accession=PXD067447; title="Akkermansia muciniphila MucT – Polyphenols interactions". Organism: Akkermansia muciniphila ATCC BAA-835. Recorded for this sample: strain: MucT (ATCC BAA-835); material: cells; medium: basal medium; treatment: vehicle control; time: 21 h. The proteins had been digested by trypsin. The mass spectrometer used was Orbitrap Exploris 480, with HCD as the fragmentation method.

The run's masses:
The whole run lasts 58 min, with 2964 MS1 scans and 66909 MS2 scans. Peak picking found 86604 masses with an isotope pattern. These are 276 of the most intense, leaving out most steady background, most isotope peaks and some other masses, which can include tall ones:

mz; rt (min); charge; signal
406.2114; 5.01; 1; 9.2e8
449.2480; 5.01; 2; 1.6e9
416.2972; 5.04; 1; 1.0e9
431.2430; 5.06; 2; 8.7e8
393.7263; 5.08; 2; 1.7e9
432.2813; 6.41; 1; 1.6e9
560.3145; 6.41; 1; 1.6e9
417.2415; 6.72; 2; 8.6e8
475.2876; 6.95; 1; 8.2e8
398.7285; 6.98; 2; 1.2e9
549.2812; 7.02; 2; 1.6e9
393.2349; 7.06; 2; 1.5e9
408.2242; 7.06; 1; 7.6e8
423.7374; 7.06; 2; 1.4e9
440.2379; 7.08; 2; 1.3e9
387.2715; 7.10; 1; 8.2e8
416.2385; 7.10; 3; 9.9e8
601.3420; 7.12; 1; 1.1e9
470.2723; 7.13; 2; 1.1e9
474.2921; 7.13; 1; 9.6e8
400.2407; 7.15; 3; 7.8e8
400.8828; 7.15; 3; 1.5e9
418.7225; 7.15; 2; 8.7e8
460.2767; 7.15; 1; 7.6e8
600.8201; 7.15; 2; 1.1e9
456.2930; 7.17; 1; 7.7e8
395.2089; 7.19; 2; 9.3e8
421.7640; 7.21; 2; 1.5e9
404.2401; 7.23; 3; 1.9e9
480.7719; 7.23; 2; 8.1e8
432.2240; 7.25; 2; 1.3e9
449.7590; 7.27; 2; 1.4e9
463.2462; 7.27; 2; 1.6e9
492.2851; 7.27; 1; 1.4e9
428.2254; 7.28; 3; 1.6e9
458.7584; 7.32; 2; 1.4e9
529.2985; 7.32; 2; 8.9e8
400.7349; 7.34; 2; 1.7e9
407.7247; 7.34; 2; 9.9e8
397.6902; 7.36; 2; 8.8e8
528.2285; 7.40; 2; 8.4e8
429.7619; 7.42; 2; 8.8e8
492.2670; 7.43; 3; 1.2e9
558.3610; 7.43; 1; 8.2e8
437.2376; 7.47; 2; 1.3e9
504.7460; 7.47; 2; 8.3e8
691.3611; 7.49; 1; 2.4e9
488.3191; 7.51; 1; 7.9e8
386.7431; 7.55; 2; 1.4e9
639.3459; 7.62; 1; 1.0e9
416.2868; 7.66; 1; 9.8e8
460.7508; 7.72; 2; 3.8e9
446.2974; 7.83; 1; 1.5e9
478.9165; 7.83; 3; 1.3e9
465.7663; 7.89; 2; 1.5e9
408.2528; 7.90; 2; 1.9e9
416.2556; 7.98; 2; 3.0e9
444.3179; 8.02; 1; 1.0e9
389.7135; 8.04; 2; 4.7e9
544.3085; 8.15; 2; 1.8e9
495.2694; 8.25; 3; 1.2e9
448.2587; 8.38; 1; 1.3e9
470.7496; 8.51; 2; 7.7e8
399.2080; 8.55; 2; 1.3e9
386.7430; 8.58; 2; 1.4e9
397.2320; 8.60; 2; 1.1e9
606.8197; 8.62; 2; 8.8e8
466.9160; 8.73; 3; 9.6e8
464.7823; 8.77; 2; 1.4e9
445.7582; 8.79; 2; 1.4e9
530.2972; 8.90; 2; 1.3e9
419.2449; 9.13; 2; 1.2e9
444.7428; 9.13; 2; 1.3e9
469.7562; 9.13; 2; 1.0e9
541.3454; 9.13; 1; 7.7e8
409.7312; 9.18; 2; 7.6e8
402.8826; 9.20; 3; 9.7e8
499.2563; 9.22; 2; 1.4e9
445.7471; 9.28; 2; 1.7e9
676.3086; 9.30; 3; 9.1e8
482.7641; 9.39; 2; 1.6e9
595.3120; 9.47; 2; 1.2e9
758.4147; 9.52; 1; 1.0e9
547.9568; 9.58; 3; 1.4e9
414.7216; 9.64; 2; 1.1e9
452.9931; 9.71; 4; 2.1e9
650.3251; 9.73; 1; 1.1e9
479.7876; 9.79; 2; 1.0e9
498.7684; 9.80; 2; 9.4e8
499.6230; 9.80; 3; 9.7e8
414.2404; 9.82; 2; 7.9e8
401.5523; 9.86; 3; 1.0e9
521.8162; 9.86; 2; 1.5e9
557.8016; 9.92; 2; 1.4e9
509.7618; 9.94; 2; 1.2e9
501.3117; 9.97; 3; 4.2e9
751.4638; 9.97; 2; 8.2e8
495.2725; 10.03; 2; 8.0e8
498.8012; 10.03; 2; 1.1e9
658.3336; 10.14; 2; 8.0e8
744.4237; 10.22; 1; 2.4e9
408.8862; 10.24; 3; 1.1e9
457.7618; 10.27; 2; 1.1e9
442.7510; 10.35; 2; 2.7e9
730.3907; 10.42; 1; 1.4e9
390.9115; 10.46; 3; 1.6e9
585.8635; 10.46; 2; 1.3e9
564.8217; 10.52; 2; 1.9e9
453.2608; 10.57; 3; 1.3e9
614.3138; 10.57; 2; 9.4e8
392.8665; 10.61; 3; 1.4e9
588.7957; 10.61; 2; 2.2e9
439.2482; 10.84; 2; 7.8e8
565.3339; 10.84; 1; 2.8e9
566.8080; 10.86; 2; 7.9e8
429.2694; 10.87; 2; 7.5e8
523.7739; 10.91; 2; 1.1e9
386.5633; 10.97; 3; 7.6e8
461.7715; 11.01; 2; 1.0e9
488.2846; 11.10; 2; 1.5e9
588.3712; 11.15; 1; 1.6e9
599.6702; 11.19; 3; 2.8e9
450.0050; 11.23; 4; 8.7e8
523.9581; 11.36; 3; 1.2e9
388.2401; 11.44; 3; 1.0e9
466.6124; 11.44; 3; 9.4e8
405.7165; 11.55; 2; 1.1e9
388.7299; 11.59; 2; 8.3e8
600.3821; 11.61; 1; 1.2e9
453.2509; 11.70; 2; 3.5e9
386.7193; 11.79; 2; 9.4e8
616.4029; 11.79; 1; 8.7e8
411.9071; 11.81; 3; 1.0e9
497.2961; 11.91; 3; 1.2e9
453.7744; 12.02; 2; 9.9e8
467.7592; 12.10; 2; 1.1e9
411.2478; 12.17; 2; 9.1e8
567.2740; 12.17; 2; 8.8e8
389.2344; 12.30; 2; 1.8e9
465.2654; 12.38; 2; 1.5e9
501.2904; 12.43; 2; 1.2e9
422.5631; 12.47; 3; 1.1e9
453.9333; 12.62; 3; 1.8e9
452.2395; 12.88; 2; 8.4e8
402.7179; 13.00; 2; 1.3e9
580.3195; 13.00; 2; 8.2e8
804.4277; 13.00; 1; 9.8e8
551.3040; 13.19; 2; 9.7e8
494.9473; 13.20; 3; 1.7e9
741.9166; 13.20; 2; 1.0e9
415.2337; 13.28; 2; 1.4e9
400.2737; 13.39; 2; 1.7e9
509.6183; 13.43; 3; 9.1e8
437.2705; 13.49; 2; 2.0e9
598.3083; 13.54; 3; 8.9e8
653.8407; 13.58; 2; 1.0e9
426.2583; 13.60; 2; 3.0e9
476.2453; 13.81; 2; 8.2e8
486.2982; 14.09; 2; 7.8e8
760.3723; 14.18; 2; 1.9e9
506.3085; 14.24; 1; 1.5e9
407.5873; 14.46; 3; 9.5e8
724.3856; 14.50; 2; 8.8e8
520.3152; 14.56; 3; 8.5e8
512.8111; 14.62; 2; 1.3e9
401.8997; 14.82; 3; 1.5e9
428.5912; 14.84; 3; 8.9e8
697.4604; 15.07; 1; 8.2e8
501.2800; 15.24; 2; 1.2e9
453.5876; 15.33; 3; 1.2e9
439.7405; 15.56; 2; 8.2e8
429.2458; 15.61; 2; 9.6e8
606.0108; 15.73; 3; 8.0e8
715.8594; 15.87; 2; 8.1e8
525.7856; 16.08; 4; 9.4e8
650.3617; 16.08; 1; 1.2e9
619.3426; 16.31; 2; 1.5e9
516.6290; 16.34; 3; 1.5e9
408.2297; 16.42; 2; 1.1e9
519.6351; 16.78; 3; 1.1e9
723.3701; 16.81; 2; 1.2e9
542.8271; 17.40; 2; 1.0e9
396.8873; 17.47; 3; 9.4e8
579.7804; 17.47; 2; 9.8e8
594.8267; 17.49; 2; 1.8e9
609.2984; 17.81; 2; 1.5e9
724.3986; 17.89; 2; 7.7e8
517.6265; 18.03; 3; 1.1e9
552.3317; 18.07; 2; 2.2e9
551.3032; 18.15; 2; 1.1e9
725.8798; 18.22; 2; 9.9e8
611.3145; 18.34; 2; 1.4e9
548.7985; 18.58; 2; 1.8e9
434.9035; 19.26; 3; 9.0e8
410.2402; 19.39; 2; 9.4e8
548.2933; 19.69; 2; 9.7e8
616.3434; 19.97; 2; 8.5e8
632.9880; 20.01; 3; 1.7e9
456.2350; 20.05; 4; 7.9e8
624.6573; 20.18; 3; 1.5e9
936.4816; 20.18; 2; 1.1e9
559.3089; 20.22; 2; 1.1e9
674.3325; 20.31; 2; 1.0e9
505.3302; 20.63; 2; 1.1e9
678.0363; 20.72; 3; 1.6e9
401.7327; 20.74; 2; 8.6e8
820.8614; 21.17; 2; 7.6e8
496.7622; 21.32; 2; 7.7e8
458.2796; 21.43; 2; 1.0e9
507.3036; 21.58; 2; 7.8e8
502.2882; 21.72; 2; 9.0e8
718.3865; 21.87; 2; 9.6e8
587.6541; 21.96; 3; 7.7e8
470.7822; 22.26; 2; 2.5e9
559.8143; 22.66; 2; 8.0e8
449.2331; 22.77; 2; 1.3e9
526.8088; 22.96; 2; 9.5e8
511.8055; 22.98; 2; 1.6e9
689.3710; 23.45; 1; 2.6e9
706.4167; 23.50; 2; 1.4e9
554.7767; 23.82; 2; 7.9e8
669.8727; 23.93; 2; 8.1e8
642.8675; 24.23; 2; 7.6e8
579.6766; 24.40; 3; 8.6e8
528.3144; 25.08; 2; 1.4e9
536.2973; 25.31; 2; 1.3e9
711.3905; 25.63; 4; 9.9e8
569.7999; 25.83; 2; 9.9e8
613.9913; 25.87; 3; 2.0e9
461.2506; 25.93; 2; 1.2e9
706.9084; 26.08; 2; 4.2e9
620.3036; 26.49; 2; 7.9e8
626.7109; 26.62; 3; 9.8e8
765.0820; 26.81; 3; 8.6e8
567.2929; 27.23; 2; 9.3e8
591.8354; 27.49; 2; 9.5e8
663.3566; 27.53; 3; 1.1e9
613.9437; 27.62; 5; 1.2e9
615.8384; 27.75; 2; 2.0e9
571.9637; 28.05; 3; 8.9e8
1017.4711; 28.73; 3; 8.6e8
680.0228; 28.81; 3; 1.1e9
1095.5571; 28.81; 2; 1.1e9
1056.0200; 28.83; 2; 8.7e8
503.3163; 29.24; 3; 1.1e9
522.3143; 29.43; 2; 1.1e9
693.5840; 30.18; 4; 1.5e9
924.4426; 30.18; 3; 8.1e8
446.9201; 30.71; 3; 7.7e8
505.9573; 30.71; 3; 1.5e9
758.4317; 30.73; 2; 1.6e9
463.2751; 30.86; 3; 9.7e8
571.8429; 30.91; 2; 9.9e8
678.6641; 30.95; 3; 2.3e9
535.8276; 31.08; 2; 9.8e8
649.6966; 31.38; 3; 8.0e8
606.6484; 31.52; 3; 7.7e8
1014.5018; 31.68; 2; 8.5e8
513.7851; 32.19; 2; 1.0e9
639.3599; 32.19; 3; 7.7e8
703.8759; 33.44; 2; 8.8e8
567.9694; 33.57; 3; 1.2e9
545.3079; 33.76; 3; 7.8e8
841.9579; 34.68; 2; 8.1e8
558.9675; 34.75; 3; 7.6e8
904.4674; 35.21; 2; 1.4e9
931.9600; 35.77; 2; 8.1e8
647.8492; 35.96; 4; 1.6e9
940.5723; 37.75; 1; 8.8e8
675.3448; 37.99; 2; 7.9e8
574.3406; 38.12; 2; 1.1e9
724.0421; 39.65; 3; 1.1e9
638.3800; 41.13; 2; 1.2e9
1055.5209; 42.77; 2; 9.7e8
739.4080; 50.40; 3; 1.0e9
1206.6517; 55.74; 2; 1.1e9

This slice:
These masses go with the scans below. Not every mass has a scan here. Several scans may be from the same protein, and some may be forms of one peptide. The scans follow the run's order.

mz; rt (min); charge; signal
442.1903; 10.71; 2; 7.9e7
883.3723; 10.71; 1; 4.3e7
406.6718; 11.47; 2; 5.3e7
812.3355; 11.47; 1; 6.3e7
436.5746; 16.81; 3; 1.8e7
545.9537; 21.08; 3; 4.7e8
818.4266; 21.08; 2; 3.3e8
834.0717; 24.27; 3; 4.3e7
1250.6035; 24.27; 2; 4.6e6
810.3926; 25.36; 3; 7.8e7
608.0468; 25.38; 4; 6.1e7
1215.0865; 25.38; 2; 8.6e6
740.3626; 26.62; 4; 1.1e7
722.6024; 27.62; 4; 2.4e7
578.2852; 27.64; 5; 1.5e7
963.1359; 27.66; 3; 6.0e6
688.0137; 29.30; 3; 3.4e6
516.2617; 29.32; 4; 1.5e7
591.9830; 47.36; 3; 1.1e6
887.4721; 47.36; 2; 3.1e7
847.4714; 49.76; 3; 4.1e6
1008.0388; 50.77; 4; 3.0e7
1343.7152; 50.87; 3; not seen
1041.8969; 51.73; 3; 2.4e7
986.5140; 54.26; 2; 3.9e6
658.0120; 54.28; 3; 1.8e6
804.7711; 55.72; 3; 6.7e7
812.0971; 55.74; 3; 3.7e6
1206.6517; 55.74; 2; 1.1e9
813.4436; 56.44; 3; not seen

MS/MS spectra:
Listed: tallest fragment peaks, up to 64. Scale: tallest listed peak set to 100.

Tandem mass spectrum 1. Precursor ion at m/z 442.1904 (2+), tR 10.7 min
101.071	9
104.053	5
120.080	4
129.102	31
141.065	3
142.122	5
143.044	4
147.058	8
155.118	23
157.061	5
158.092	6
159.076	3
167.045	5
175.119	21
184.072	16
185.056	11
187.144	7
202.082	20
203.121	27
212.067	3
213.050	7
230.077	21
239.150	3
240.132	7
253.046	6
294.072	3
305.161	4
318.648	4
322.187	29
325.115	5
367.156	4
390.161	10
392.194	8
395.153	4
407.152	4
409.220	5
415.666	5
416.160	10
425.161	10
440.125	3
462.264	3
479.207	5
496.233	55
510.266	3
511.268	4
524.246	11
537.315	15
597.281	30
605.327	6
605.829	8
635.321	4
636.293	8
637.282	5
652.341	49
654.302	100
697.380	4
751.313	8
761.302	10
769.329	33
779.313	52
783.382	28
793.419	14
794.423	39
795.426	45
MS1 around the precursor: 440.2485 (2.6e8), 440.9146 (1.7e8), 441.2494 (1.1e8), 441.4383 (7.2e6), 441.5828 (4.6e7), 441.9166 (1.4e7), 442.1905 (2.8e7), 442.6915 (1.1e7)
Top candidate: NDGTC(+71.04)FR
Match probability: 0.90
Fragment ions: 175.119 y1; 322.187 y2; 496.233 y3; 597.281 y4; 654.302 y5; 769.329 y6; 230.077 b2; 158.092 y1-NH3; 305.161 y2-NH3; 479.207 y3-NH3; 636.293 y5-H2O; 637.282 y5-NH3; 318.648 y5-H2O^2; 751.313 y6-H2O; 212.067 b2-H2O; 213.050 b2-NH3; 202.082 a2; 141.065 GT-H2O internal; 159.076 GT internal; 120.080 immonium F

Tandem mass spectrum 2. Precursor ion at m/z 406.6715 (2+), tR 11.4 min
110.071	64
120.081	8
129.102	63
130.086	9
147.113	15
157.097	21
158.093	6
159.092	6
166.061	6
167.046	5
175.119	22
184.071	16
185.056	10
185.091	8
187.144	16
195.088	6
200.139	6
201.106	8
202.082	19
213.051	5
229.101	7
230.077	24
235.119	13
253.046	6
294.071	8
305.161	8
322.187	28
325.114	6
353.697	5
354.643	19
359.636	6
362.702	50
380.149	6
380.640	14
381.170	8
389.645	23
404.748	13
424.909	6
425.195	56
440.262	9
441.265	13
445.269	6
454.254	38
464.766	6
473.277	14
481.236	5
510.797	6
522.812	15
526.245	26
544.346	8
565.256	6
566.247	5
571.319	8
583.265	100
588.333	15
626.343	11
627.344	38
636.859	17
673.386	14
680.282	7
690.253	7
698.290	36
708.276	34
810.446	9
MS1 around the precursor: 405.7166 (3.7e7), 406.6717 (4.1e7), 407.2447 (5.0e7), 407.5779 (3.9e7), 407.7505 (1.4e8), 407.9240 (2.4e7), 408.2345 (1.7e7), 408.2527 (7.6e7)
Relative to scan 1, the neutral mass is about 71.04 Da lighter. The peaks in common include scan 1's b2, y1 and y2. Shifted by that mass: that scan's y3 to 425.195, y4 to 526.245, y5 to 583.265, y6 to 698.290.
Top candidate: NDGTCFR
Match probability: 0.99
Fragment ions: 175.119 y1; 322.187 y2; 425.195 y3; 526.245 y4; 583.265 y5; 698.290 y6; 230.077 b2; 158.093 y1-NH3; 305.161 y2-NH3; 565.256 y5-H2O; 680.282 y6-H2O; 213.051 b2-NH3; 202.082 a2; 120.081 immonium F

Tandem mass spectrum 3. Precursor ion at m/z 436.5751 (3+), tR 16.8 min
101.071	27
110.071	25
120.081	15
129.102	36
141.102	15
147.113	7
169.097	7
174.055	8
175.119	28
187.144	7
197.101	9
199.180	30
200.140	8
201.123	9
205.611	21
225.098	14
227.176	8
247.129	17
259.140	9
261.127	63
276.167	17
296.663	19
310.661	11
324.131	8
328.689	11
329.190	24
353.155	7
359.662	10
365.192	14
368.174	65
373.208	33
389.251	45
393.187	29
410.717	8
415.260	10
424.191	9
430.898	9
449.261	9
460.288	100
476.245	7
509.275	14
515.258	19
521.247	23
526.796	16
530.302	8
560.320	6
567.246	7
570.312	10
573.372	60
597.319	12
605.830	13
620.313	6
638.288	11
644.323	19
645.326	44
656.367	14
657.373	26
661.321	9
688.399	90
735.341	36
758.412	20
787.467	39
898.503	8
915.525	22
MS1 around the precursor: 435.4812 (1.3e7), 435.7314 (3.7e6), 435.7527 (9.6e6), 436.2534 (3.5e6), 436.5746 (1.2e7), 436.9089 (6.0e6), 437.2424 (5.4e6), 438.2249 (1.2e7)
Top candidate: PASHQVDIALTR
Match probability: 0.99
Fragment ions: 175.119 y1; 276.167 y2; 389.251 y3; 460.288 y4; 573.372 y5; 688.399 y6; 787.467 y7; 915.525 y8; 526.796 y9^2; 570.312 y10^2; 605.830 y11^2; 169.097 b2; 393.187 b4; 521.247 b5; 261.127 b5^2; 620.313 b6; 310.661 b6^2; 735.341 b7; 368.174 b7^2; 259.140 y2-NH3; 898.503 y8-NH3; 449.261 y8-H2O^2; 597.319 y11-NH3^2; 359.662 b7-NH3^2; 141.102 a2; 365.192 a4; 430.898 p-NH3^3; 225.098 SH internal; 353.155 SHQ internal; 424.191 ASHQ internal; 101.071 immonium Q; 110.071 immonium H

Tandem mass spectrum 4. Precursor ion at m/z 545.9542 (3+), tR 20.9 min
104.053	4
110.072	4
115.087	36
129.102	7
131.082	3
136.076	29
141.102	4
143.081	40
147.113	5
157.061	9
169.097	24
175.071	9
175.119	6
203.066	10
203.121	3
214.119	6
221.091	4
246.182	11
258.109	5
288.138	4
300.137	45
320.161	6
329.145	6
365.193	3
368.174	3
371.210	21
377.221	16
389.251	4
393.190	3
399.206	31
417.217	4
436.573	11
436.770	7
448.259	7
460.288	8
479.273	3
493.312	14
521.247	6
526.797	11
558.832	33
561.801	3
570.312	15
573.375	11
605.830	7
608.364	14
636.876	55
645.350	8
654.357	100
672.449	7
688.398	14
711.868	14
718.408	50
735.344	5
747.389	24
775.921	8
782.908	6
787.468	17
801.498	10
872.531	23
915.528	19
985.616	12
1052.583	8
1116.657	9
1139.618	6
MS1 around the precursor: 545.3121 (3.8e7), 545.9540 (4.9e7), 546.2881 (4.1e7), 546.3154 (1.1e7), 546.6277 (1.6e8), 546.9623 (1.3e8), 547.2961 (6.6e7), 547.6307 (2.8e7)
Relative to scan 3, this peptide measures about 328.14 Da heavier. Shared peaks include that scan's y4, y5, y6, y7, y8, y9^2, y10^2 and y11^2.
Top candidate: AAADPASHQVDIALTR
Match probability: 0.99
Fragment ions: 175.119 y1; 389.251 y3; 460.288 y4; 573.375 y5; 688.398 y6; 787.468 y7; 915.528 y8; 1052.583 y9; 526.797 y9^2; 1139.618 y10; 570.312 y10^2; 605.830 y11^2; 654.357 y12^2; 711.868 y13^2; 747.389 y14^2; 782.908 y15^2; 143.081 b2; 214.119 b3; 329.145 b4; 561.801 y10-NH3^2; 645.350 y12-H2O^2; 115.087 a2; 141.102 PA-CO internal; 169.097 PA internal; 258.109 AAD internal; 365.193 HQV internal; 393.190 PASH internal; 521.247 PASHQ internal; 110.072 immonium H
Looks chimeric with: SDYGVMLAEKQKLR [z=3] - 203.066 b2; 672.449 y5; 801.498 y6; 872.531 y7; 985.616 y8; 1116.657 y9

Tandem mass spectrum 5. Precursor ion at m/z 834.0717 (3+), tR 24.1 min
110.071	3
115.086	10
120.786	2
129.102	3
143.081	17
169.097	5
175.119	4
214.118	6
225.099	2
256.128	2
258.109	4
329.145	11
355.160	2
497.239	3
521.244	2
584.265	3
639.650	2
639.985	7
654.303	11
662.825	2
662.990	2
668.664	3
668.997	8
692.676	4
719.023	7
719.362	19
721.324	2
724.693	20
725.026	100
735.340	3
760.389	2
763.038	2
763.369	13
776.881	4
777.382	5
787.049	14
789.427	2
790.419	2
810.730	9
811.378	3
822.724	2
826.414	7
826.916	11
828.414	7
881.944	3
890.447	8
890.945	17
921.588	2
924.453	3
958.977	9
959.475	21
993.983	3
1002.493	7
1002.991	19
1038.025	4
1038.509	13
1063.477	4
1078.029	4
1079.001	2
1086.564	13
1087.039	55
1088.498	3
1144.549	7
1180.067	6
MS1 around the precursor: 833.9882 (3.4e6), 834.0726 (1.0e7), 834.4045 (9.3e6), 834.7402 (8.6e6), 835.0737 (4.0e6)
Against scan 4, the neutral mass is about 864.35 Da heavier. Shared peaks include that scan's b2, b3, b4 and y1. Shifted by that mass, divided by the ion's charge: that scan's y9^2 to 958.977 (y16^2 here), y10^2 to 1002.493 (y17^2 here).
Top candidate: AAADPASHQVDIALTRNDGTC(+71.04)FR
Match probability: 0.70
Fragment ions: 175.119 y1; 654.303 y5; 662.825 y11^2; 719.362 y12^2; 776.881 y13^2; 826.414 y14^2; 890.447 y15^2; 958.977 y16^2; 1002.493 y17^2; 763.038 y20^3; 143.081 b2; 214.118 b3; 329.145 b4; 497.239 b6; 584.265 b7; 721.324 b8; 1063.477 b11; 1002.991 b20^2; 1078.029 y19-NH3^2; 993.983 b20-H2O^2; 115.086 a2; 256.128 PAS internal; 258.109 AAD internal; 355.160 AADP internal; 521.244 PASHQ internal; 110.071 immonium H; 777.382 y13^2 M+1; 826.916 y14^2 M+1; 890.945 y15^2 M+1

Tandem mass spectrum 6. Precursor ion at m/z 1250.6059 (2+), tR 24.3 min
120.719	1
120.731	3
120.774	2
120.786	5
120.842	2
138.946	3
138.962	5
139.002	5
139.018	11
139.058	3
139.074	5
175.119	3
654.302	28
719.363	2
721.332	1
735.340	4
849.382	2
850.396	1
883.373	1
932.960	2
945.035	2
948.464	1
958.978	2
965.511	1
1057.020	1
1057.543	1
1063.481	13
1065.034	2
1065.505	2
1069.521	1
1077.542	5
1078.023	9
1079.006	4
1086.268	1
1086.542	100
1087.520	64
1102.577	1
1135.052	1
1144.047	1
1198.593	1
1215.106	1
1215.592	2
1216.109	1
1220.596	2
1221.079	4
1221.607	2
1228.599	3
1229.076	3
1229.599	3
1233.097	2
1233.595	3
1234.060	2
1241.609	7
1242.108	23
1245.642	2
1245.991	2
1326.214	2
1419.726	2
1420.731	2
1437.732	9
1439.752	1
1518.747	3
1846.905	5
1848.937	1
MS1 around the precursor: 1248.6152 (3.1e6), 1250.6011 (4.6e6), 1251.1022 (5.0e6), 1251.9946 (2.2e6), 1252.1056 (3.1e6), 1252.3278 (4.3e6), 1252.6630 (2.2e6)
Relative to scan 1, the neutral mass is about 1616.83 Da heavier. The peaks in common include that scan's y1 and y5. Shifted by that mass: scan 1's b2 to 1846.905 (b18 here).
Top candidate: AAADPASHQVDIALTRNDGTC(+71.04)FR
Match probability: 0.70
Fragment ions: 175.119 y1; 654.302 y5; 883.373 y7; 1437.732 y12; 719.363 y12^2; 958.978 y16^2; 1086.542 y19^2; 1144.047 y20^2; 1215.106 y22^2; 721.332 b8; 849.382 b9; 948.464 b10; 1063.481 b11; 1846.905 b18; 1419.726 y12-H2O; 1077.542 y19-H2O^2; 1078.023 y19-NH3^2; 1135.052 y20-H2O^2; 1229.599 b13-H2O; 1241.609 p-H2O^2; 1242.108 p-NH3^2; 1420.731 y12-H2O M+1

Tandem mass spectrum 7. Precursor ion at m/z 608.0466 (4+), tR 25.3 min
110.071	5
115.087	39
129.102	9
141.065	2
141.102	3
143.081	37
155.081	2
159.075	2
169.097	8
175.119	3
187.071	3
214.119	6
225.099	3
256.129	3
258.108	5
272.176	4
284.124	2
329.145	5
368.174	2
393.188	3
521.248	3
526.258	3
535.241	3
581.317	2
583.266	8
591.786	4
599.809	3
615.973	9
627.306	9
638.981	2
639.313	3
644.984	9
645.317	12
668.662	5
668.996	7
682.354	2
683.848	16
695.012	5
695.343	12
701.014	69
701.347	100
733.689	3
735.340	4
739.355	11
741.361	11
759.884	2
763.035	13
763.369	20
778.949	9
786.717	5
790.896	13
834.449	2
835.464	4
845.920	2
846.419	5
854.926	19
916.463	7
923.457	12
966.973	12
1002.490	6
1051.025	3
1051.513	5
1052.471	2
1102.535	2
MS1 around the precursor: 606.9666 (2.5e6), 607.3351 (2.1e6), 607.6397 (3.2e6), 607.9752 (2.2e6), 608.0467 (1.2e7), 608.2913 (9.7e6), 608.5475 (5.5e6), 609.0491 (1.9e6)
Against scan 4, the neutral mass is about 793.32 Da heavier. Shared peaks include scan 4's b2, b3, b4 and y1. Moved by the same mass, divided by the ion's charge: scan 4's y9^2 to 923.457 (y16^2 here), y10^2 to 966.973 (y17^2 here), y11^2 to 1002.490 (y18^2 here), y12^2 to 1051.025 (y19^2 here).
Top candidate: AAADPASHQVDIALTRNDGTCFR
Match probability: 0.99
Fragment ions: 175.119 y1; 583.266 y5; 535.241 y9^2; 591.786 y10^2; 627.306 y11^2; 683.848 y12^2; 741.361 y13^2; 790.896 y14^2; 854.926 y15^2; 923.457 y16^2; 615.973 y16^3; 966.973 y17^2; 644.984 y17^3; 1002.490 y18^2; 668.662 y18^3; 1051.025 y19^2; 701.014 y19^3; 739.355 y20^3; 763.035 y21^3; 786.717 y22^3; 143.081 b2; 214.119 b3; 329.145 b4; 668.996 b20^3; 845.920 y15-H2O^2; 846.419 y15-NH3^2; 115.087 a2; 141.065 AS-H2O internal; 141.102 PA-CO internal; 159.075 AS internal; 169.097 PA internal; 187.071 AD internal; 225.099 SH internal; 256.129 PAS internal; 258.108 AAD internal; 284.124 ADP internal; 393.188 PASH internal; 521.248 PASHQ internal; 110.071 immonium H; 645.317 y17^3 M+1; 701.347 y19^3 M+1; 763.369 y21^3 M+1

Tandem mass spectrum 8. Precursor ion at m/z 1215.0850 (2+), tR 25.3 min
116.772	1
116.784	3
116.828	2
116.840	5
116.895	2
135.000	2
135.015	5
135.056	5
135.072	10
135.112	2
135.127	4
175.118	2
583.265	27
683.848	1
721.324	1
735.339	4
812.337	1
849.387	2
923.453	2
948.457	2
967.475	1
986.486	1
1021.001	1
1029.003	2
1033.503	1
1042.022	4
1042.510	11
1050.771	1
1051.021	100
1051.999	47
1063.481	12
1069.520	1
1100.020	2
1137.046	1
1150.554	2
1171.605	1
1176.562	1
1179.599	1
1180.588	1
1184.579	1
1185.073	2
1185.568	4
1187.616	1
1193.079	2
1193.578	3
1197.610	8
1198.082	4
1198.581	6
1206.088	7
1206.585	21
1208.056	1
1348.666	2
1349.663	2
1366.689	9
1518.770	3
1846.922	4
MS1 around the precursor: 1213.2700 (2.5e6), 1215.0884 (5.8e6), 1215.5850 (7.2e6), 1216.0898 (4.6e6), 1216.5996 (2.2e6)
The same neutral mass as scan 7, in a different charge state and at about the same time. Shared peaks include scan 7's y1, y5, y12^2, y16^2 and y19^2.
Top candidate: AAADPASHQVDIALTRNDGTCFR
Match probability: 0.90
Fragment ions: 175.118 y1; 583.265 y5; 812.337 y7; 1366.689 y12; 683.848 y12^2; 923.453 y16^2; 1051.021 y19^2; 721.324 b8; 849.387 b9; 948.457 b10; 1063.481 b11; 1176.562 b12; 1846.922 b18; 1348.666 y12-H2O; 1349.663 y12-NH3; 1042.022 y19-H2O^2; 1042.510 y19-NH3^2; 1100.020 y20-NH3^2; 1206.088 p-H2O^2; 1206.585 p-NH3^2

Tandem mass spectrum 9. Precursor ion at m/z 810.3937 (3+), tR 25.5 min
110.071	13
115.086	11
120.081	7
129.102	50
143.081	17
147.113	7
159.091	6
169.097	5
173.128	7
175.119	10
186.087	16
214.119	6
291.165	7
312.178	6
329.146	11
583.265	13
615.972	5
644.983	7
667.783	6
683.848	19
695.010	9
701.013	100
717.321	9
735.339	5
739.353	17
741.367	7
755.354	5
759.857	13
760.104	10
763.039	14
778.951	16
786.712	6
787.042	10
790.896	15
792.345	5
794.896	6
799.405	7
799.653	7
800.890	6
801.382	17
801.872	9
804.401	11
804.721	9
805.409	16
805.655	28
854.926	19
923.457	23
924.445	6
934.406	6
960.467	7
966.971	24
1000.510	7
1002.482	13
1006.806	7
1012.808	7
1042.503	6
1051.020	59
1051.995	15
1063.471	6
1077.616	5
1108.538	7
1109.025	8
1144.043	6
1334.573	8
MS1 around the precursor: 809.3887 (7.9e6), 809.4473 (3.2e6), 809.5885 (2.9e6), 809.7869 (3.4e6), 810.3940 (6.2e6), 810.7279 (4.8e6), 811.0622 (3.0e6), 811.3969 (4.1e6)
The same neutral mass as scan 7, at another charge and at about the same time. Shared peaks include that scan's y15^2, y16^2, y17^2, y18^2, y19^2, y20^3, y21^3 and y22^3.
Top candidate: AAADPASHQVDIALTRNDGTCFR
Match probability: 0.99
Fragment ions: 175.119 y1; 583.265 y5; 683.848 y12^2; 741.367 y13^2; 790.896 y14^2; 854.926 y15^2; 923.457 y16^2; 966.971 y17^2; 1002.482 y18^2; 1051.020 y19^2; 1108.538 y20^2; 739.353 y20^3; 1144.043 y21^2; 763.039 y21^3; 786.712 y22^3; 143.081 b2; 214.119 b3; 329.146 b4; 1063.471 b11; 1042.503 y19-NH3^2; 115.086 a2; 804.721 p-NH3^3; 110.071 immonium H; 120.081 immonium F; 787.042 y22^3 M+1

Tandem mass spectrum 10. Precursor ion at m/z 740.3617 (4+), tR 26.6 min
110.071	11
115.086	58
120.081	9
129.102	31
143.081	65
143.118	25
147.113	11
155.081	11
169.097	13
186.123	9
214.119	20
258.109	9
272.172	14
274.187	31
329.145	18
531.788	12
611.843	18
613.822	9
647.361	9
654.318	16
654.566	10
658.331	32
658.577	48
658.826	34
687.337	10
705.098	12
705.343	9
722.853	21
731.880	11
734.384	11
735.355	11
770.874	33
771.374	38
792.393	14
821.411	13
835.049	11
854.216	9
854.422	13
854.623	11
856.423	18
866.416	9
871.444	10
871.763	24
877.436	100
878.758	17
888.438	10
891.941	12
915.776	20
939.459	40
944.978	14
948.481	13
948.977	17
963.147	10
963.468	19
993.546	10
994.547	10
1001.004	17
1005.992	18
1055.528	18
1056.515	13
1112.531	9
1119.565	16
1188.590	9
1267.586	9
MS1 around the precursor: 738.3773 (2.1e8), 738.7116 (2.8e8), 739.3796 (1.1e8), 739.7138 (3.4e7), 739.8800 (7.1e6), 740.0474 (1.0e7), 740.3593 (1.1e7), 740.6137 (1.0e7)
Relative to scan 9, this peptide measures about 529.26 Da heavier. Shared peaks include that scan's b2, b3 and b4. Shifted by that mass, divided by the ion's charge: scan 9's y5 to 1112.531 (y9 here), y12^2 to 948.481 (y16^2 here), y13^2 to 1005.992 (y17^2 here), y15^2 to 1119.565 (y19^2 here), y20^3 to 915.776 (y24^3 here).
Top candidate: AAADPASHQVDIALTRNDGTC(+71.04)FRWSGK
Match probability: 0.65
Fragment ions: 147.113 y1; 1112.531 y9; 856.423 y14^2; 891.941 y15^2; 948.481 y16^2; 1005.992 y17^2; 1119.565 y19^2; 792.393 y20^3; 821.411 y21^3; 877.436 y23^3; 915.776 y24^3; 939.459 y25^3; 143.081 b2; 214.119 b3; 329.145 b4; 129.102 y1-H2O; 722.853 b15-NH3^2; 115.086 a2; 186.123 a3; 169.097 PA internal; 258.109 AAD internal; 110.071 immonium H; 120.081 immonium F; 948.977 y16^2 M+1

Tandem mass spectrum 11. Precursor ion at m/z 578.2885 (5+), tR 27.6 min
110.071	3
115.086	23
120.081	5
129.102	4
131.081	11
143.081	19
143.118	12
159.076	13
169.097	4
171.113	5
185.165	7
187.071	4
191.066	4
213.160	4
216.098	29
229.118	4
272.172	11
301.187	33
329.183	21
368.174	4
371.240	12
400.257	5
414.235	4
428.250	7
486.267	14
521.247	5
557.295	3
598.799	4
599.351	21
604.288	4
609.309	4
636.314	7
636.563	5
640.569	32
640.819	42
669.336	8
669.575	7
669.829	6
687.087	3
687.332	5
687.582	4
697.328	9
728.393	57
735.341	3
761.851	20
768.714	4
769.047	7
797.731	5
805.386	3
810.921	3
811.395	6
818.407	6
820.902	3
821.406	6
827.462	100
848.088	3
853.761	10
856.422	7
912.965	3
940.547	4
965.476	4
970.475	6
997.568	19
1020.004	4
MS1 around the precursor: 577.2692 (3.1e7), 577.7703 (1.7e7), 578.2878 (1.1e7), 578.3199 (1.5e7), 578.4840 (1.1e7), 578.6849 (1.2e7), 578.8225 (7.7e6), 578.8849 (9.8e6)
Against scan 9, the neutral mass is about 458.25 Da heavier. The peaks in common include scan 9's b2. Moved by the same mass, divided by the ion's charge: that scan's y12^2 to 912.965 (y16^2 here), y13^2 to 970.475 (y17^2 here), y14^2 to 1020.004 (y18^2 here).
Top candidate: AAADPASHQVDIALTRNDGTCFRWSGK
Match probability: 0.90
Fragment ions: 521.247 y9^2; 820.902 y14^2; 856.422 y15^2; 912.965 y16^2; 970.475 y17^2; 1020.004 y18^2; 768.714 y20^3; 797.731 y21^3; 821.406 y22^3; 853.761 y23^3; 143.081 b2; 129.102 y1-H2O; 115.086 a2; 110.071 immonium H; 120.081 immonium F; 769.047 y20^3 M+1
Looks chimeric with: SAGIVELDVPR [z=2] - 159.076 b2; 216.098 b3; 272.172 y2; 329.183 b4; 371.240 y3; 428.250 b5; 486.267 y4; 557.295 b6; 599.351 y5; 728.393 y6; 827.462 y7; 940.547 y8; 997.568 y9

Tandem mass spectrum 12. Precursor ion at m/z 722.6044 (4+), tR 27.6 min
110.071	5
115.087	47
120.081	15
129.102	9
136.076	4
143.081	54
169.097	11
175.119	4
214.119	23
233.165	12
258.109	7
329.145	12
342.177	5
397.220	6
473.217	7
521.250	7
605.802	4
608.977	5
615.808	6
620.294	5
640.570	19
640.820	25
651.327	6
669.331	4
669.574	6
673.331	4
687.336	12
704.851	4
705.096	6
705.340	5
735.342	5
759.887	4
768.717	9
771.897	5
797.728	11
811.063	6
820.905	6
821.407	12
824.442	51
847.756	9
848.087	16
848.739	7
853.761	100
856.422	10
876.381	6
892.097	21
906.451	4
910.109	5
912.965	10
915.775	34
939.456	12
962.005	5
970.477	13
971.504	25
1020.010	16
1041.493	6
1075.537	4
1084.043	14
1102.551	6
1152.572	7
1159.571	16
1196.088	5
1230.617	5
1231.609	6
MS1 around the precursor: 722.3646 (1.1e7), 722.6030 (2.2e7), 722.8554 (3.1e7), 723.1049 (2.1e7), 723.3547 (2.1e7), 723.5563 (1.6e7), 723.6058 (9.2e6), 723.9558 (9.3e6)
Same neutral mass as scan 11, in a different charge state and at about the same time. The peaks in common include scan 11's y15^2, y16^2, y17^2, y18^2, y20^3, y21^3, y22^3 and y23^3.
Top candidate: AAADPASHQVDIALTRNDGTCFRWSGK
Match probability: 0.99
Fragment ions: 1041.493 y9; 521.250 y9^2; 820.905 y14^2; 856.422 y15^2; 912.965 y16^2; 608.977 y16^3; 970.477 y17^2; 1020.010 y18^2; 1084.043 y19^2; 1152.572 y20^2; 768.717 y20^3; 1196.088 y21^2; 797.728 y21^3; 1231.609 y22^2; 821.407 y22^3; 853.761 y23^3; 892.097 y24^3; 669.331 y24^4; 915.775 y25^3; 939.456 y26^3; 143.081 b2; 214.119 b3; 329.145 b4; 129.102 y1-H2O; 1075.537 y19-NH3^2; 115.087 a2; 169.097 PA internal; 258.109 AAD internal; 110.071 immonium H; 120.081 immonium F
Looks chimeric with: AAAAGMFPGGYFKR [z=2] - 175.119 y1; 342.177 b5; 473.217 b6; 824.442 y7; 1102.551 y9; 1159.571 y10; 1230.617 y11

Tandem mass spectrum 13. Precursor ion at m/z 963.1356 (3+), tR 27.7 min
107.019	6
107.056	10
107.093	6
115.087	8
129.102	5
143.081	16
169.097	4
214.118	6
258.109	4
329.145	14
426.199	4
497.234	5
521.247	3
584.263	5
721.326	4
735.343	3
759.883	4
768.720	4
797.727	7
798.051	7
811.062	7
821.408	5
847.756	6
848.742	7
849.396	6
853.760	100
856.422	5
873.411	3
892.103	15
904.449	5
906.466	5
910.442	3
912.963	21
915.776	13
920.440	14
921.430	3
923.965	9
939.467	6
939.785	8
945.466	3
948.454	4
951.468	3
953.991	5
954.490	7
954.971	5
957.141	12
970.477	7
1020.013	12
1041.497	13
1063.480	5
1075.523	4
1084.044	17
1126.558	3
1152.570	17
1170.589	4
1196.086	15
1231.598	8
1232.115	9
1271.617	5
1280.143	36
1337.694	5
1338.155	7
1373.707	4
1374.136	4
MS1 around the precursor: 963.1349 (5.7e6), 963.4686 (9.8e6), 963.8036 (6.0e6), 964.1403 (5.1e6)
Same neutral mass as scan 12, in a different charge state and at about the same time. Shared peaks include scan 12's y17^2, y18^2, y19^2, y20^2, y21^2, y22^2, y24^3 and y25^3.
Top candidate: AAADPASHQVDIALTRNDGTCFRWSGK
Match probability: 0.90
Fragment ions: 1041.497 y9; 521.247 y9^2; 856.422 y15^2; 912.963 y16^2; 970.477 y17^2; 1020.013 y18^2; 1084.044 y19^2; 1152.570 y20^2; 1196.086 y21^2; 1231.598 y22^2; 1280.143 y23^2; 892.103 y24^3; 915.776 y25^3; 143.081 b2; 214.118 b3; 329.145 b4; 426.199 b5; 497.234 b6; 584.263 b7; 721.326 b8; 849.396 b9; 948.454 b10; 1063.480 b11; 923.965 b18^2; 129.102 y1-H2O; 904.449 y16-NH3^2; 1075.523 y19-NH3^2; 1271.617 y23-NH3^2; 115.087 a2; 957.141 p-H2O^3; 169.097 PA internal; 258.109 AAD internal

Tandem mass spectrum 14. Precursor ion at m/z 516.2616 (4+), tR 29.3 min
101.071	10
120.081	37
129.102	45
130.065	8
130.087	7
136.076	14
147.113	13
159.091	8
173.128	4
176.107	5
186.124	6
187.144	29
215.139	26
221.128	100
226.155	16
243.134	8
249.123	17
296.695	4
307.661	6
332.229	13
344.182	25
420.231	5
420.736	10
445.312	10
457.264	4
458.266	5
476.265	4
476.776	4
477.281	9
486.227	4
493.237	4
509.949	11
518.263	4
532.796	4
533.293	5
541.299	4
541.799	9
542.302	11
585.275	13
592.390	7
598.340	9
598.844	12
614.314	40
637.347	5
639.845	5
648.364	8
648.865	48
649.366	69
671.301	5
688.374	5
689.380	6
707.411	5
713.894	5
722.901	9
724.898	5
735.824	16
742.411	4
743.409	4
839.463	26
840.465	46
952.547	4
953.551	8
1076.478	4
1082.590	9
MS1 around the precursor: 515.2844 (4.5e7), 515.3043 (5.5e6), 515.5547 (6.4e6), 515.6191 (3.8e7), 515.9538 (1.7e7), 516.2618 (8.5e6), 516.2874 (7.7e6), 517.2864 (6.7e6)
Top candidate: YCKGGIREFDWDFIGKK
Match probability: 0.90
Fragment ions: 147.113 y1; 332.229 y3; 445.312 y4; 592.390 y5; 296.695 y5^2; 707.411 y6; 585.275 b10^2; 735.824 b12^2; 129.102 y1-H2O; 130.087 y1-NH3; 120.081 immonium F; 136.076 immonium Y; 159.091 immonium W
Looks chimeric with: TFTLELPKPPSGEK [z=3] - 249.123 b2; 614.314 y6; 742.411 y7; 839.463 y8; 952.547 y9

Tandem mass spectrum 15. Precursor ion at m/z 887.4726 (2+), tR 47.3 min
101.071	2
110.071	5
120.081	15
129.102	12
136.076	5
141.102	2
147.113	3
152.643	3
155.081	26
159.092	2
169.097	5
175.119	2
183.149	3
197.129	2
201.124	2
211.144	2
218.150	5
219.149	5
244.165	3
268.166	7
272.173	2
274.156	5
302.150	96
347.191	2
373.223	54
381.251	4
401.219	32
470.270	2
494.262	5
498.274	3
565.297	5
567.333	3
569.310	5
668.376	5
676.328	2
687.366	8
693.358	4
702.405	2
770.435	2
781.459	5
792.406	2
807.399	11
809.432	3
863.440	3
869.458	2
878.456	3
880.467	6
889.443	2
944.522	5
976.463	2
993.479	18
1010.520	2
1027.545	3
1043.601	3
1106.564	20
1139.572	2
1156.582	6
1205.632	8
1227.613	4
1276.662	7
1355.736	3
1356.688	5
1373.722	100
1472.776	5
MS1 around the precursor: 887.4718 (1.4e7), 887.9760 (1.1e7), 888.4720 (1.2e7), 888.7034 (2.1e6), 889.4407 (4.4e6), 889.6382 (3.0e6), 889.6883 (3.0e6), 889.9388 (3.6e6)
Top candidate: PGFVPAVLWNQAFEAK
Match probability: 0.99
Fragment ions: 147.113 y1; 218.150 y2; 347.191 y3; 494.262 y4; 565.297 y5; 693.358 y6; 807.399 y7; 993.479 y8; 1106.564 y9; 1205.632 y10; 1276.662 y11; 1373.722 y12; 687.366 y12^2; 1472.776 y13; 155.081 b2; 302.150 b3; 401.219 b4; 498.274 b5; 569.310 b6; 668.376 b7; 781.459 b8; 129.102 y1-H2O; 201.124 y2-NH3; 676.328 y6-NH3; 1356.688 y12-NH3; 274.156 a3; 373.223 a4; 141.102 PA-CO internal; 169.097 PA internal; 197.129 VP internal; 268.166 VPA internal; 381.251 PAVL internal; 567.333 PAVLW internal; 101.071 immonium Q; 120.081 immonium F; 159.092 immonium W

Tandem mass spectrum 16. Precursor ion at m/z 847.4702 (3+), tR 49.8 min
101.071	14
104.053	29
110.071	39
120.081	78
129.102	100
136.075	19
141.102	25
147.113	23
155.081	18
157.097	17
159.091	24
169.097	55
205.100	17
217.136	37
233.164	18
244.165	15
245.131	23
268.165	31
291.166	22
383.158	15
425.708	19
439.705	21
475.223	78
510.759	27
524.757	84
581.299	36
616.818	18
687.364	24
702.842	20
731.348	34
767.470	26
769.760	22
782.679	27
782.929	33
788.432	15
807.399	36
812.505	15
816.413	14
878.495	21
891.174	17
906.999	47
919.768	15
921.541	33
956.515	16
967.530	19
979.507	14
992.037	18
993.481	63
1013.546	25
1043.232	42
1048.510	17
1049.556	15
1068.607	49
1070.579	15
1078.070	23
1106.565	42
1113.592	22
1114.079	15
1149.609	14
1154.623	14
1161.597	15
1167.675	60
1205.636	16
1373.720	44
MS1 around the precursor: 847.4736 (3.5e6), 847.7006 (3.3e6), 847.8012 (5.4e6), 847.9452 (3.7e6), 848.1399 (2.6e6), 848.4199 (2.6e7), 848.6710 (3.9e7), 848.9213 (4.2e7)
Compared with scan 15, this peptide measures about 766.46 Da heavier. Recurring here: that scan's y1, y7, y8, y9, y10, y12 and y12^2. Moved by the same mass: that scan's b2 to 921.541 (b9 here), b3 to 1068.607 (b10 here), b4 to 1167.675 (b11 here).
Top candidate: KITPVLDPGFVPAVLWNQAFEAK
Match probability: 0.90
Fragment ions: 147.113 y1; 807.399 y7; 993.481 y8; 1106.565 y9; 1205.636 y10; 1373.720 y12; 687.364 y12^2; 767.470 b7; 921.541 b9; 1068.607 b10; 1167.675 b11; 129.102 y1-H2O; 268.165 VPA internal; 101.071 immonium Q; 120.081 immonium F; 159.091 immonium W

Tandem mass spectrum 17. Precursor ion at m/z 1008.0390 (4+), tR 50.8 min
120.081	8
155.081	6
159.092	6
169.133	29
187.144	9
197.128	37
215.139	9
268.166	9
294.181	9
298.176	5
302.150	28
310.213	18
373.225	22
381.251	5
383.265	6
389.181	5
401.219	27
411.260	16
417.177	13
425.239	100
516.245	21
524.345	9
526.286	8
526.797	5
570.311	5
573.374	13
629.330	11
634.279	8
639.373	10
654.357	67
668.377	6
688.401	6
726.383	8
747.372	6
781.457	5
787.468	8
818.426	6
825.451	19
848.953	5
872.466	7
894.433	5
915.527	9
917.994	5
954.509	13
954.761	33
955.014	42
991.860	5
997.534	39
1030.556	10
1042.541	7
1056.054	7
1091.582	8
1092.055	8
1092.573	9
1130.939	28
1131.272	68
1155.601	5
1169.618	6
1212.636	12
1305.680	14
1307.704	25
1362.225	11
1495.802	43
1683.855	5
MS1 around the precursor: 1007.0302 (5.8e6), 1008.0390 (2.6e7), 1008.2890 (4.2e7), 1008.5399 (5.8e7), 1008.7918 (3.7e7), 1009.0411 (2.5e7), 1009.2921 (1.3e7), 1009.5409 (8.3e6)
Compared with scan 4, this peptide measures about 2393.29 Da heavier. Recurring here: scan 4's y5, y6, y7, y8, y9^2, y10^2 and y12^2.
Top candidate: ITPVLDPGFVPAVLWNQAFEAKAAADPASHQVDIALTR
Match probability: 0.99
Fragment ions: 573.374 y5; 688.401 y6; 787.468 y7; 915.527 y8; 526.797 y9^2; 570.311 y10^2; 1307.704 y12; 654.357 y12^2; 818.426 y16^2; 917.994 y18^2; 1056.054 y20^2; 1091.582 y21^2; 1155.601 y22^2; 1212.636 y23^2; 1305.680 y24^2; 1362.225 y25^2; 1495.802 y28^2; 997.534 y28^3; 1030.556 y29^3; 1130.939 y32^3; 954.509 y36^4; 215.139 b2; 411.260 b4; 524.345 b5; 639.373 b6; 197.128 b2-H2O; 294.181 b3-H2O; 187.144 a2; 383.265 a4; 155.081 PG internal; 268.166 VPA internal; 298.176 TPV internal; 302.150 PGF internal; 310.213 PVL internal; 381.251 PAVL internal; 401.219 PGFV internal; 417.177 DPGF internal; 425.239 PVLD internal; 120.081 immonium F; 159.092 immonium W; 954.761 y36^4 M+1; 955.014 y36^4 M+2; 1131.272 y32^3 M+1

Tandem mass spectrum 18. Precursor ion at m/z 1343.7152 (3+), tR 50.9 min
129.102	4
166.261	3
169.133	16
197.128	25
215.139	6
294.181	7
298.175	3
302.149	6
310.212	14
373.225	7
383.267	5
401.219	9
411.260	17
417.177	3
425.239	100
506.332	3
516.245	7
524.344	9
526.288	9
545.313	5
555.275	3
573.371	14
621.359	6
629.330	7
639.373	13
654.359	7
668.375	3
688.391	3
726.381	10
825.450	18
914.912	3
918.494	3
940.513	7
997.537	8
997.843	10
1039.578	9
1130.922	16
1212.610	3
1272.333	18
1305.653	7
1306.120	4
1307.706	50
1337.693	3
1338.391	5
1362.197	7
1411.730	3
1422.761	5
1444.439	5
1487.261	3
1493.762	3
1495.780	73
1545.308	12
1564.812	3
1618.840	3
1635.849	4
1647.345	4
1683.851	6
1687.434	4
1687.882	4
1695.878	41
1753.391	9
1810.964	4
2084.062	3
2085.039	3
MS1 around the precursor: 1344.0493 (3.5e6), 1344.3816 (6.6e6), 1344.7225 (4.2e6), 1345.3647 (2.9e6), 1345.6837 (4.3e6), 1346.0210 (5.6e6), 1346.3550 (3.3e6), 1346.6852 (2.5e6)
The same neutral mass as scan 17, at another charge and at about the same time. Recurring here: that scan's y5, y6, y12, y12^2, y23^2, y24^2, y25^2 and y28^2.
Top candidate: ITPVLDPGFVPAVLWNQAFEAKAAADPASHQVDIALTR
Match probability: 0.99
Fragment ions: 573.371 y5; 688.391 y6; 1307.706 y12; 654.359 y12^2; 1493.762 y14; 1564.812 y15; 1635.849 y16; 1212.610 y23^2; 1305.653 y24^2; 1362.197 y25^2; 1411.730 y26^2; 1495.780 y28^2; 1545.308 y29^2; 1618.840 y30^2; 1647.345 y31^2; 1695.878 y32^2; 1753.391 y33^2; 1272.333 y36^3; 215.139 b2; 411.260 b4; 524.344 b5; 639.373 b6; 940.513 b9; 1039.578 b10; 1487.261 y28-NH3^2; 197.128 b2-H2O; 294.181 b3-H2O; 506.332 b5-H2O; 621.359 b6-H2O; 383.267 a4; 1337.693 p-H2O^3; 298.175 TPV internal; 302.149 PGF internal; 310.212 PVL internal; 401.219 PGFV internal; 417.177 DPGF internal; 425.239 PVLD internal

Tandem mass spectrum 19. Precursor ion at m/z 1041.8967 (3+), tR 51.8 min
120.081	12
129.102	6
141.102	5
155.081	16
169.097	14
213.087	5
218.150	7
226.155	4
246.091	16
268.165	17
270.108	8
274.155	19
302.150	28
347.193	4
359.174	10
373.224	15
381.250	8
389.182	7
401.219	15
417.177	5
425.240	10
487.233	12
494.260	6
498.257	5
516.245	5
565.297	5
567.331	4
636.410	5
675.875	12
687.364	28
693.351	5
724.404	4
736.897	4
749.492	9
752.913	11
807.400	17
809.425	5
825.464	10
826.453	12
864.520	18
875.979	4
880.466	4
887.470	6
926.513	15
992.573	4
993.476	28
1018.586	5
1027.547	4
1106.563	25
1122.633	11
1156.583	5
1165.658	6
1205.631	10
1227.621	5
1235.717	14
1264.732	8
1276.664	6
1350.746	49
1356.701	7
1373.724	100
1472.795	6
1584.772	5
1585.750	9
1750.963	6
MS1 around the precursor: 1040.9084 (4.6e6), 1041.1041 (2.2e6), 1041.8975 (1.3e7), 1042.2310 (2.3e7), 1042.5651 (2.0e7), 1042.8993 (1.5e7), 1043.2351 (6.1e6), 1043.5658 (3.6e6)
Compared with scan 16, this peptide measures about 583.28 Da heavier. The peaks in common include that scan's y7, y8, y9, y10, y12 and y12^2. Moved by the same mass: scan 16's b7 to 1350.746 (b12 here), b11 to 1750.963 (b16 here).
Top candidate: MNIQPKITPVLDPGFVPAVLWNQAFEAK
Match probability: 0.99
Fragment ions: 218.150 y2; 347.193 y3; 494.260 y4; 565.297 y5; 693.351 y6; 807.400 y7; 993.476 y8; 1106.563 y9; 1205.631 y10; 1276.664 y11; 1373.724 y12; 687.364 y12^2; 1472.795 y13; 736.897 y13^2; 887.470 y16^2; 246.091 b2; 359.174 b3; 487.233 b4; 825.464 b7; 926.513 b8; 1122.633 b10; 1235.717 b11; 1350.746 b12; 675.875 b12^2; 724.404 b13^2; 752.913 b14^2; 826.453 b15^2; 1750.963 b16; 875.979 b16^2; 129.102 y1-H2O; 1356.701 y12-NH3; 141.102 PA-CO internal; 155.081 PG internal; 169.097 PA internal; 213.087 DP internal; 226.155 PK internal; 268.165 VPA internal; 270.108 DPG internal; 302.150 PGF internal; 381.250 PAVL internal; 401.219 PGFV internal; 417.177 DPGF internal; 425.240 PVLD internal; 567.331 PAVLW internal; 636.410 PKITPV internal; 120.081 immonium F

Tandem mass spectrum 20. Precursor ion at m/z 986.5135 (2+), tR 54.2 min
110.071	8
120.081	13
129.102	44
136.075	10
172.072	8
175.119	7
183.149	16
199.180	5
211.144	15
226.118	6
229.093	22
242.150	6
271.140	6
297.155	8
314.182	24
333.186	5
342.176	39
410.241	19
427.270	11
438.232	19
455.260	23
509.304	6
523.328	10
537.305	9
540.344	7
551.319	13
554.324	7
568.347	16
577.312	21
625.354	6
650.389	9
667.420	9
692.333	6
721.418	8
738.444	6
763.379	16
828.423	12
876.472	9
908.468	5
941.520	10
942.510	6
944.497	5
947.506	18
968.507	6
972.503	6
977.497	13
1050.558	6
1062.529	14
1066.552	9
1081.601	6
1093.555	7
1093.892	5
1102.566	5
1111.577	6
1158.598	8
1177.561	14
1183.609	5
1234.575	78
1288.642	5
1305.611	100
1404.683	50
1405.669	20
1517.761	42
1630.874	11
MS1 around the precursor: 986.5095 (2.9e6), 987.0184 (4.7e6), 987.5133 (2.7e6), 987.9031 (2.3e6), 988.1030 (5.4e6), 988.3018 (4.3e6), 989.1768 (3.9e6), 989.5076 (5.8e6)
Top candidate: GGNIILVAGDDAIADMLASR
Match probability: 0.99
Fragment ions: 175.119 y1; 333.186 y3; 577.312 y5; 692.333 y6; 763.379 y7; 876.472 y8; 947.506 y9; 1062.529 y10; 1177.561 y11; 1234.575 y12; 1305.611 y13; 1404.683 y14; 1517.761 y15; 1630.874 y16; 229.093 b3; 342.176 b4; 455.260 b5; 568.347 b6; 667.420 b7; 738.444 b8; 438.232 b5-NH3; 551.319 b6-NH3; 650.389 b7-NH3; 721.418 b8-NH3; 314.182 a4; 427.270 a5; 977.497 p-H2O^2; 172.072 GN internal

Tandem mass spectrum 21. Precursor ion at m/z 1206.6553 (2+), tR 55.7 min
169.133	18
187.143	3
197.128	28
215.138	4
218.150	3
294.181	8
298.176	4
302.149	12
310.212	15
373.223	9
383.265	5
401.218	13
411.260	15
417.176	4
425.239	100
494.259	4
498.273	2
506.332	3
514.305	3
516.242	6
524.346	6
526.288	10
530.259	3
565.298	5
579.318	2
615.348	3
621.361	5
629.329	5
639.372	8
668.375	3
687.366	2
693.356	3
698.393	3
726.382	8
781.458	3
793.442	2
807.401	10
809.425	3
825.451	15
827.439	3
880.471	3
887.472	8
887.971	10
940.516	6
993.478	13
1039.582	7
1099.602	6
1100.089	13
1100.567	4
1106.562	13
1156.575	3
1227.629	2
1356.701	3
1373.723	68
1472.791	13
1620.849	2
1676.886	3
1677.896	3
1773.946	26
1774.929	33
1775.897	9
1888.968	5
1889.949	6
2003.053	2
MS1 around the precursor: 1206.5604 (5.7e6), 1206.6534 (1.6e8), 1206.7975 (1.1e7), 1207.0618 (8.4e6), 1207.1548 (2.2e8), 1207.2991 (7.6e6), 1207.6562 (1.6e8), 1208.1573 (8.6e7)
Against scan 16, this peptide measures about 128.09 Da lighter. Shared peaks include that scan's y7, y8, y9, y12 and y12^2. Moved by the same mass: scan 16's b7 to 639.372 (b6 here), b9 to 793.442 (b8 here), b10 to 940.516 (b9 here), b11 to 1039.582 (b10 here).
Top candidate: ITPVLDPGFVPAVLWNQAFEAK
Match probability: 0.99
Fragment ions: 218.150 y2; 494.259 y4; 565.298 y5; 693.356 y6; 807.401 y7; 993.478 y8; 1106.562 y9; 1373.723 y12; 687.366 y12^2; 1472.791 y13; 1676.886 y15; 1773.946 y16; 887.472 y16^2; 1888.968 y17; 215.138 b2; 411.260 b4; 524.346 b5; 639.372 b6; 793.442 b8; 940.516 b9; 1039.582 b10; 1356.701 y12-NH3; 197.128 b2-H2O; 294.181 b3-H2O; 506.332 b5-H2O; 621.361 b6-H2O; 187.143 a2; 383.265 a4; 298.176 TPV internal; 302.149 PGF internal; 310.212 PVL internal; 401.218 PGFV internal; 417.176 DPGF internal; 425.239 PVLD internal; 498.273 PGFVP internal; 579.318 PVLDPG internal; 887.971 y16^2 M+1; 1677.896 y15 M+1

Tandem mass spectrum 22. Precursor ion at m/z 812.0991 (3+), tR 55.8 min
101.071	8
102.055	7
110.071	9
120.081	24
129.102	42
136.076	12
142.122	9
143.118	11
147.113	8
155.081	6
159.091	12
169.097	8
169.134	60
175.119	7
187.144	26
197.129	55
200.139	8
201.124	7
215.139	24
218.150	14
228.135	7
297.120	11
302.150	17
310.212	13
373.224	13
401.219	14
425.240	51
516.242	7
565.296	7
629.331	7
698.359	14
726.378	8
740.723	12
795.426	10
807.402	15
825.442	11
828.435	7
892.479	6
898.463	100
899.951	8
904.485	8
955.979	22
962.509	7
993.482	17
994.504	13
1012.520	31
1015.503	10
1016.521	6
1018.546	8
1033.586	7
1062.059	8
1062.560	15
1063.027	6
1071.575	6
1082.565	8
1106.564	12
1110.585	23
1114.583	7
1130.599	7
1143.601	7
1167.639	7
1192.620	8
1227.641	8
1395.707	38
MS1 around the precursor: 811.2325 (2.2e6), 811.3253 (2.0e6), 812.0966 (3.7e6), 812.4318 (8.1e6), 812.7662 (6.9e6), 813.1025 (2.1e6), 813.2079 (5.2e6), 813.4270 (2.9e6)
Top candidate: no confident match

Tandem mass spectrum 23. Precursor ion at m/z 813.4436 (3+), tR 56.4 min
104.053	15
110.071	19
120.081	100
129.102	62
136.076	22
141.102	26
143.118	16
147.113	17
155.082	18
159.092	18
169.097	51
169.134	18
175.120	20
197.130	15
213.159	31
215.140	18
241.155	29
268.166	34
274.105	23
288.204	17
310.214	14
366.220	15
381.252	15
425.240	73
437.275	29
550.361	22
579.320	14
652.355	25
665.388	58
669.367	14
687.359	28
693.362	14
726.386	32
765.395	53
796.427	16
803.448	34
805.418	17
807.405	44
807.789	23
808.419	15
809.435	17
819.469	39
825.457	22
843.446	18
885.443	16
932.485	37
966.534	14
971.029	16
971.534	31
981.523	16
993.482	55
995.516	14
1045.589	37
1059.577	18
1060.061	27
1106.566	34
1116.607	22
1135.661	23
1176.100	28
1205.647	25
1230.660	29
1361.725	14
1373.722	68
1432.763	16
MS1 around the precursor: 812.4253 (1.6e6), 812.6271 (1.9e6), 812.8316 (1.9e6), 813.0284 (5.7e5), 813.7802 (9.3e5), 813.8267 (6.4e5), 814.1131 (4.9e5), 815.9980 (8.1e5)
Relative to scan 21, the neutral mass is about 26.01 Da heavier. The peaks in common include scan 21's y6, y7, y8, y9, y12 and y12^2. Shifted by that mass: scan 21's b2 to 241.155, b4 to 437.275, b5 to 550.361, b6 to 665.388, b8 to 819.469.
Top candidate: (+26.02)-ITPVLDPGFVPAVLWNQAFEAK
Match probability: 0.80
Fragment ions: 147.113 y1; 693.362 y6; 807.405 y7; 993.482 y8; 1106.566 y9; 1205.647 y10; 1373.722 y12; 687.359 y12^2; 241.155 b2; 437.275 b4; 550.361 b5; 665.388 b6; 819.469 b8; 966.534 b9; 129.102 y1-H2O; 213.159 a2; 310.214 a3; 268.166 VPA internal; 381.252 PAVL internal; 425.240 PVLD internal; 120.081 immonium F; 159.092 immonium W

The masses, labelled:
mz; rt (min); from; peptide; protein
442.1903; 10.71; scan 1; NDGTC(+71.04)FR; ROK family protein (B2UPF0)
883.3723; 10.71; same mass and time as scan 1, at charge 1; NDGTC(+71.04)FR; ROK family protein (B2UPF0)
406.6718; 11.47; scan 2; NDGTCFR; ROK family protein (B2UPF0)
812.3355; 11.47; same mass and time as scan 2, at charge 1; NDGTCFR; ROK family protein (B2UPF0)
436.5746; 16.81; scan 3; PASHQVDIALTR; ROK family protein (B2UPF0)
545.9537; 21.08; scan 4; AAADPASHQVDIALTR; ROK family protein (B2UPF0)
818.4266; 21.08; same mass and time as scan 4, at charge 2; AAADPASHQVDIALTR; ROK family protein (B2UPF0)
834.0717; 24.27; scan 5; AAADPASHQVDIALTRNDGTC(+71.04)FR (uncertain); ROK family protein (B2UPF0), if the peptide is right
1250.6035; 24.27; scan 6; AAADPASHQVDIALTRNDGTC(+71.04)FR (uncertain); ROK family protein (B2UPF0), if the peptide is right
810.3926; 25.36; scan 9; AAADPASHQVDIALTRNDGTCFR; ROK family protein (B2UPF0)
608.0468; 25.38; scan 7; AAADPASHQVDIALTRNDGTCFR; ROK family protein (B2UPF0)
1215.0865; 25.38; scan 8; AAADPASHQVDIALTRNDGTCFR; ROK family protein (B2UPF0)
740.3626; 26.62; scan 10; AAADPASHQVDIALTRNDGTC(+71.04)FRWSGK (uncertain); ROK family protein (B2UPF0), if the peptide is right
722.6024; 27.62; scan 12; AAADPASHQVDIALTRNDGTCFRWSGK; ROK family protein (B2UPF0)
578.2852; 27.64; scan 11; AAADPASHQVDIALTRNDGTCFRWSGK; ROK family protein (B2UPF0)
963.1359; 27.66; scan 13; AAADPASHQVDIALTRNDGTCFRWSGK; ROK family protein (B2UPF0)
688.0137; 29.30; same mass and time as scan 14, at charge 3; YCKGGIREFDWDFIGKK; ROK family protein (B2UPF0)
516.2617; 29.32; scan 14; YCKGGIREFDWDFIGKK; ROK family protein (B2UPF0)
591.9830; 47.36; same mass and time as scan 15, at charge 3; PGFVPAVLWNQAFEAK; ROK family protein (B2UPF0)
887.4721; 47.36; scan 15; PGFVPAVLWNQAFEAK; ROK family protein (B2UPF0)
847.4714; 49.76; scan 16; KITPVLDPGFVPAVLWNQAFEAK; ROK family protein (B2UPF0)
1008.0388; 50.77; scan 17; ITPVLDPGFVPAVLWNQAFEAKAAADPASHQVDIALTR; ROK family protein (B2UPF0)
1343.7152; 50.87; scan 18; ITPVLDPGFVPAVLWNQAFEAKAAADPASHQVDIALTR; ROK family protein (B2UPF0)
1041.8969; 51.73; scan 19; MNIQPKITPVLDPGFVPAVLWNQAFEAK; ROK family protein (B2UPF0)
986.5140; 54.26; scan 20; GGNIILVAGDDAIADMLASR; ROK family protein (B2UPF0)
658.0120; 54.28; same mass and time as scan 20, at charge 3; GGNIILVAGDDAIADMLASR; ROK family protein (B2UPF0)
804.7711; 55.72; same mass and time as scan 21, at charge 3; ITPVLDPGFVPAVLWNQAFEAK; ROK family protein (B2UPF0)
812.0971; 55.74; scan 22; not assigned; -
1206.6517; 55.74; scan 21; ITPVLDPGFVPAVLWNQAFEAK; ROK family protein (B2UPF0)
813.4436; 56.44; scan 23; (+26.02)-ITPVLDPGFVPAVLWNQAFEAK (uncertain); ROK family protein (B2UPF0), if the peptide is right

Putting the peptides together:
- Scans 1, 2, 3, 4, 7, 8, 9, 11, 12, 13, 14, 15, 16, 17, 18, 19, 20 and 21: 12 peptides of ROK family protein (Amuc_0590, B2UPF0). These scans cover residues 1-55 and 83-119 of its 460 residues. Scans 5, 6, 10 and 23 may belong here too.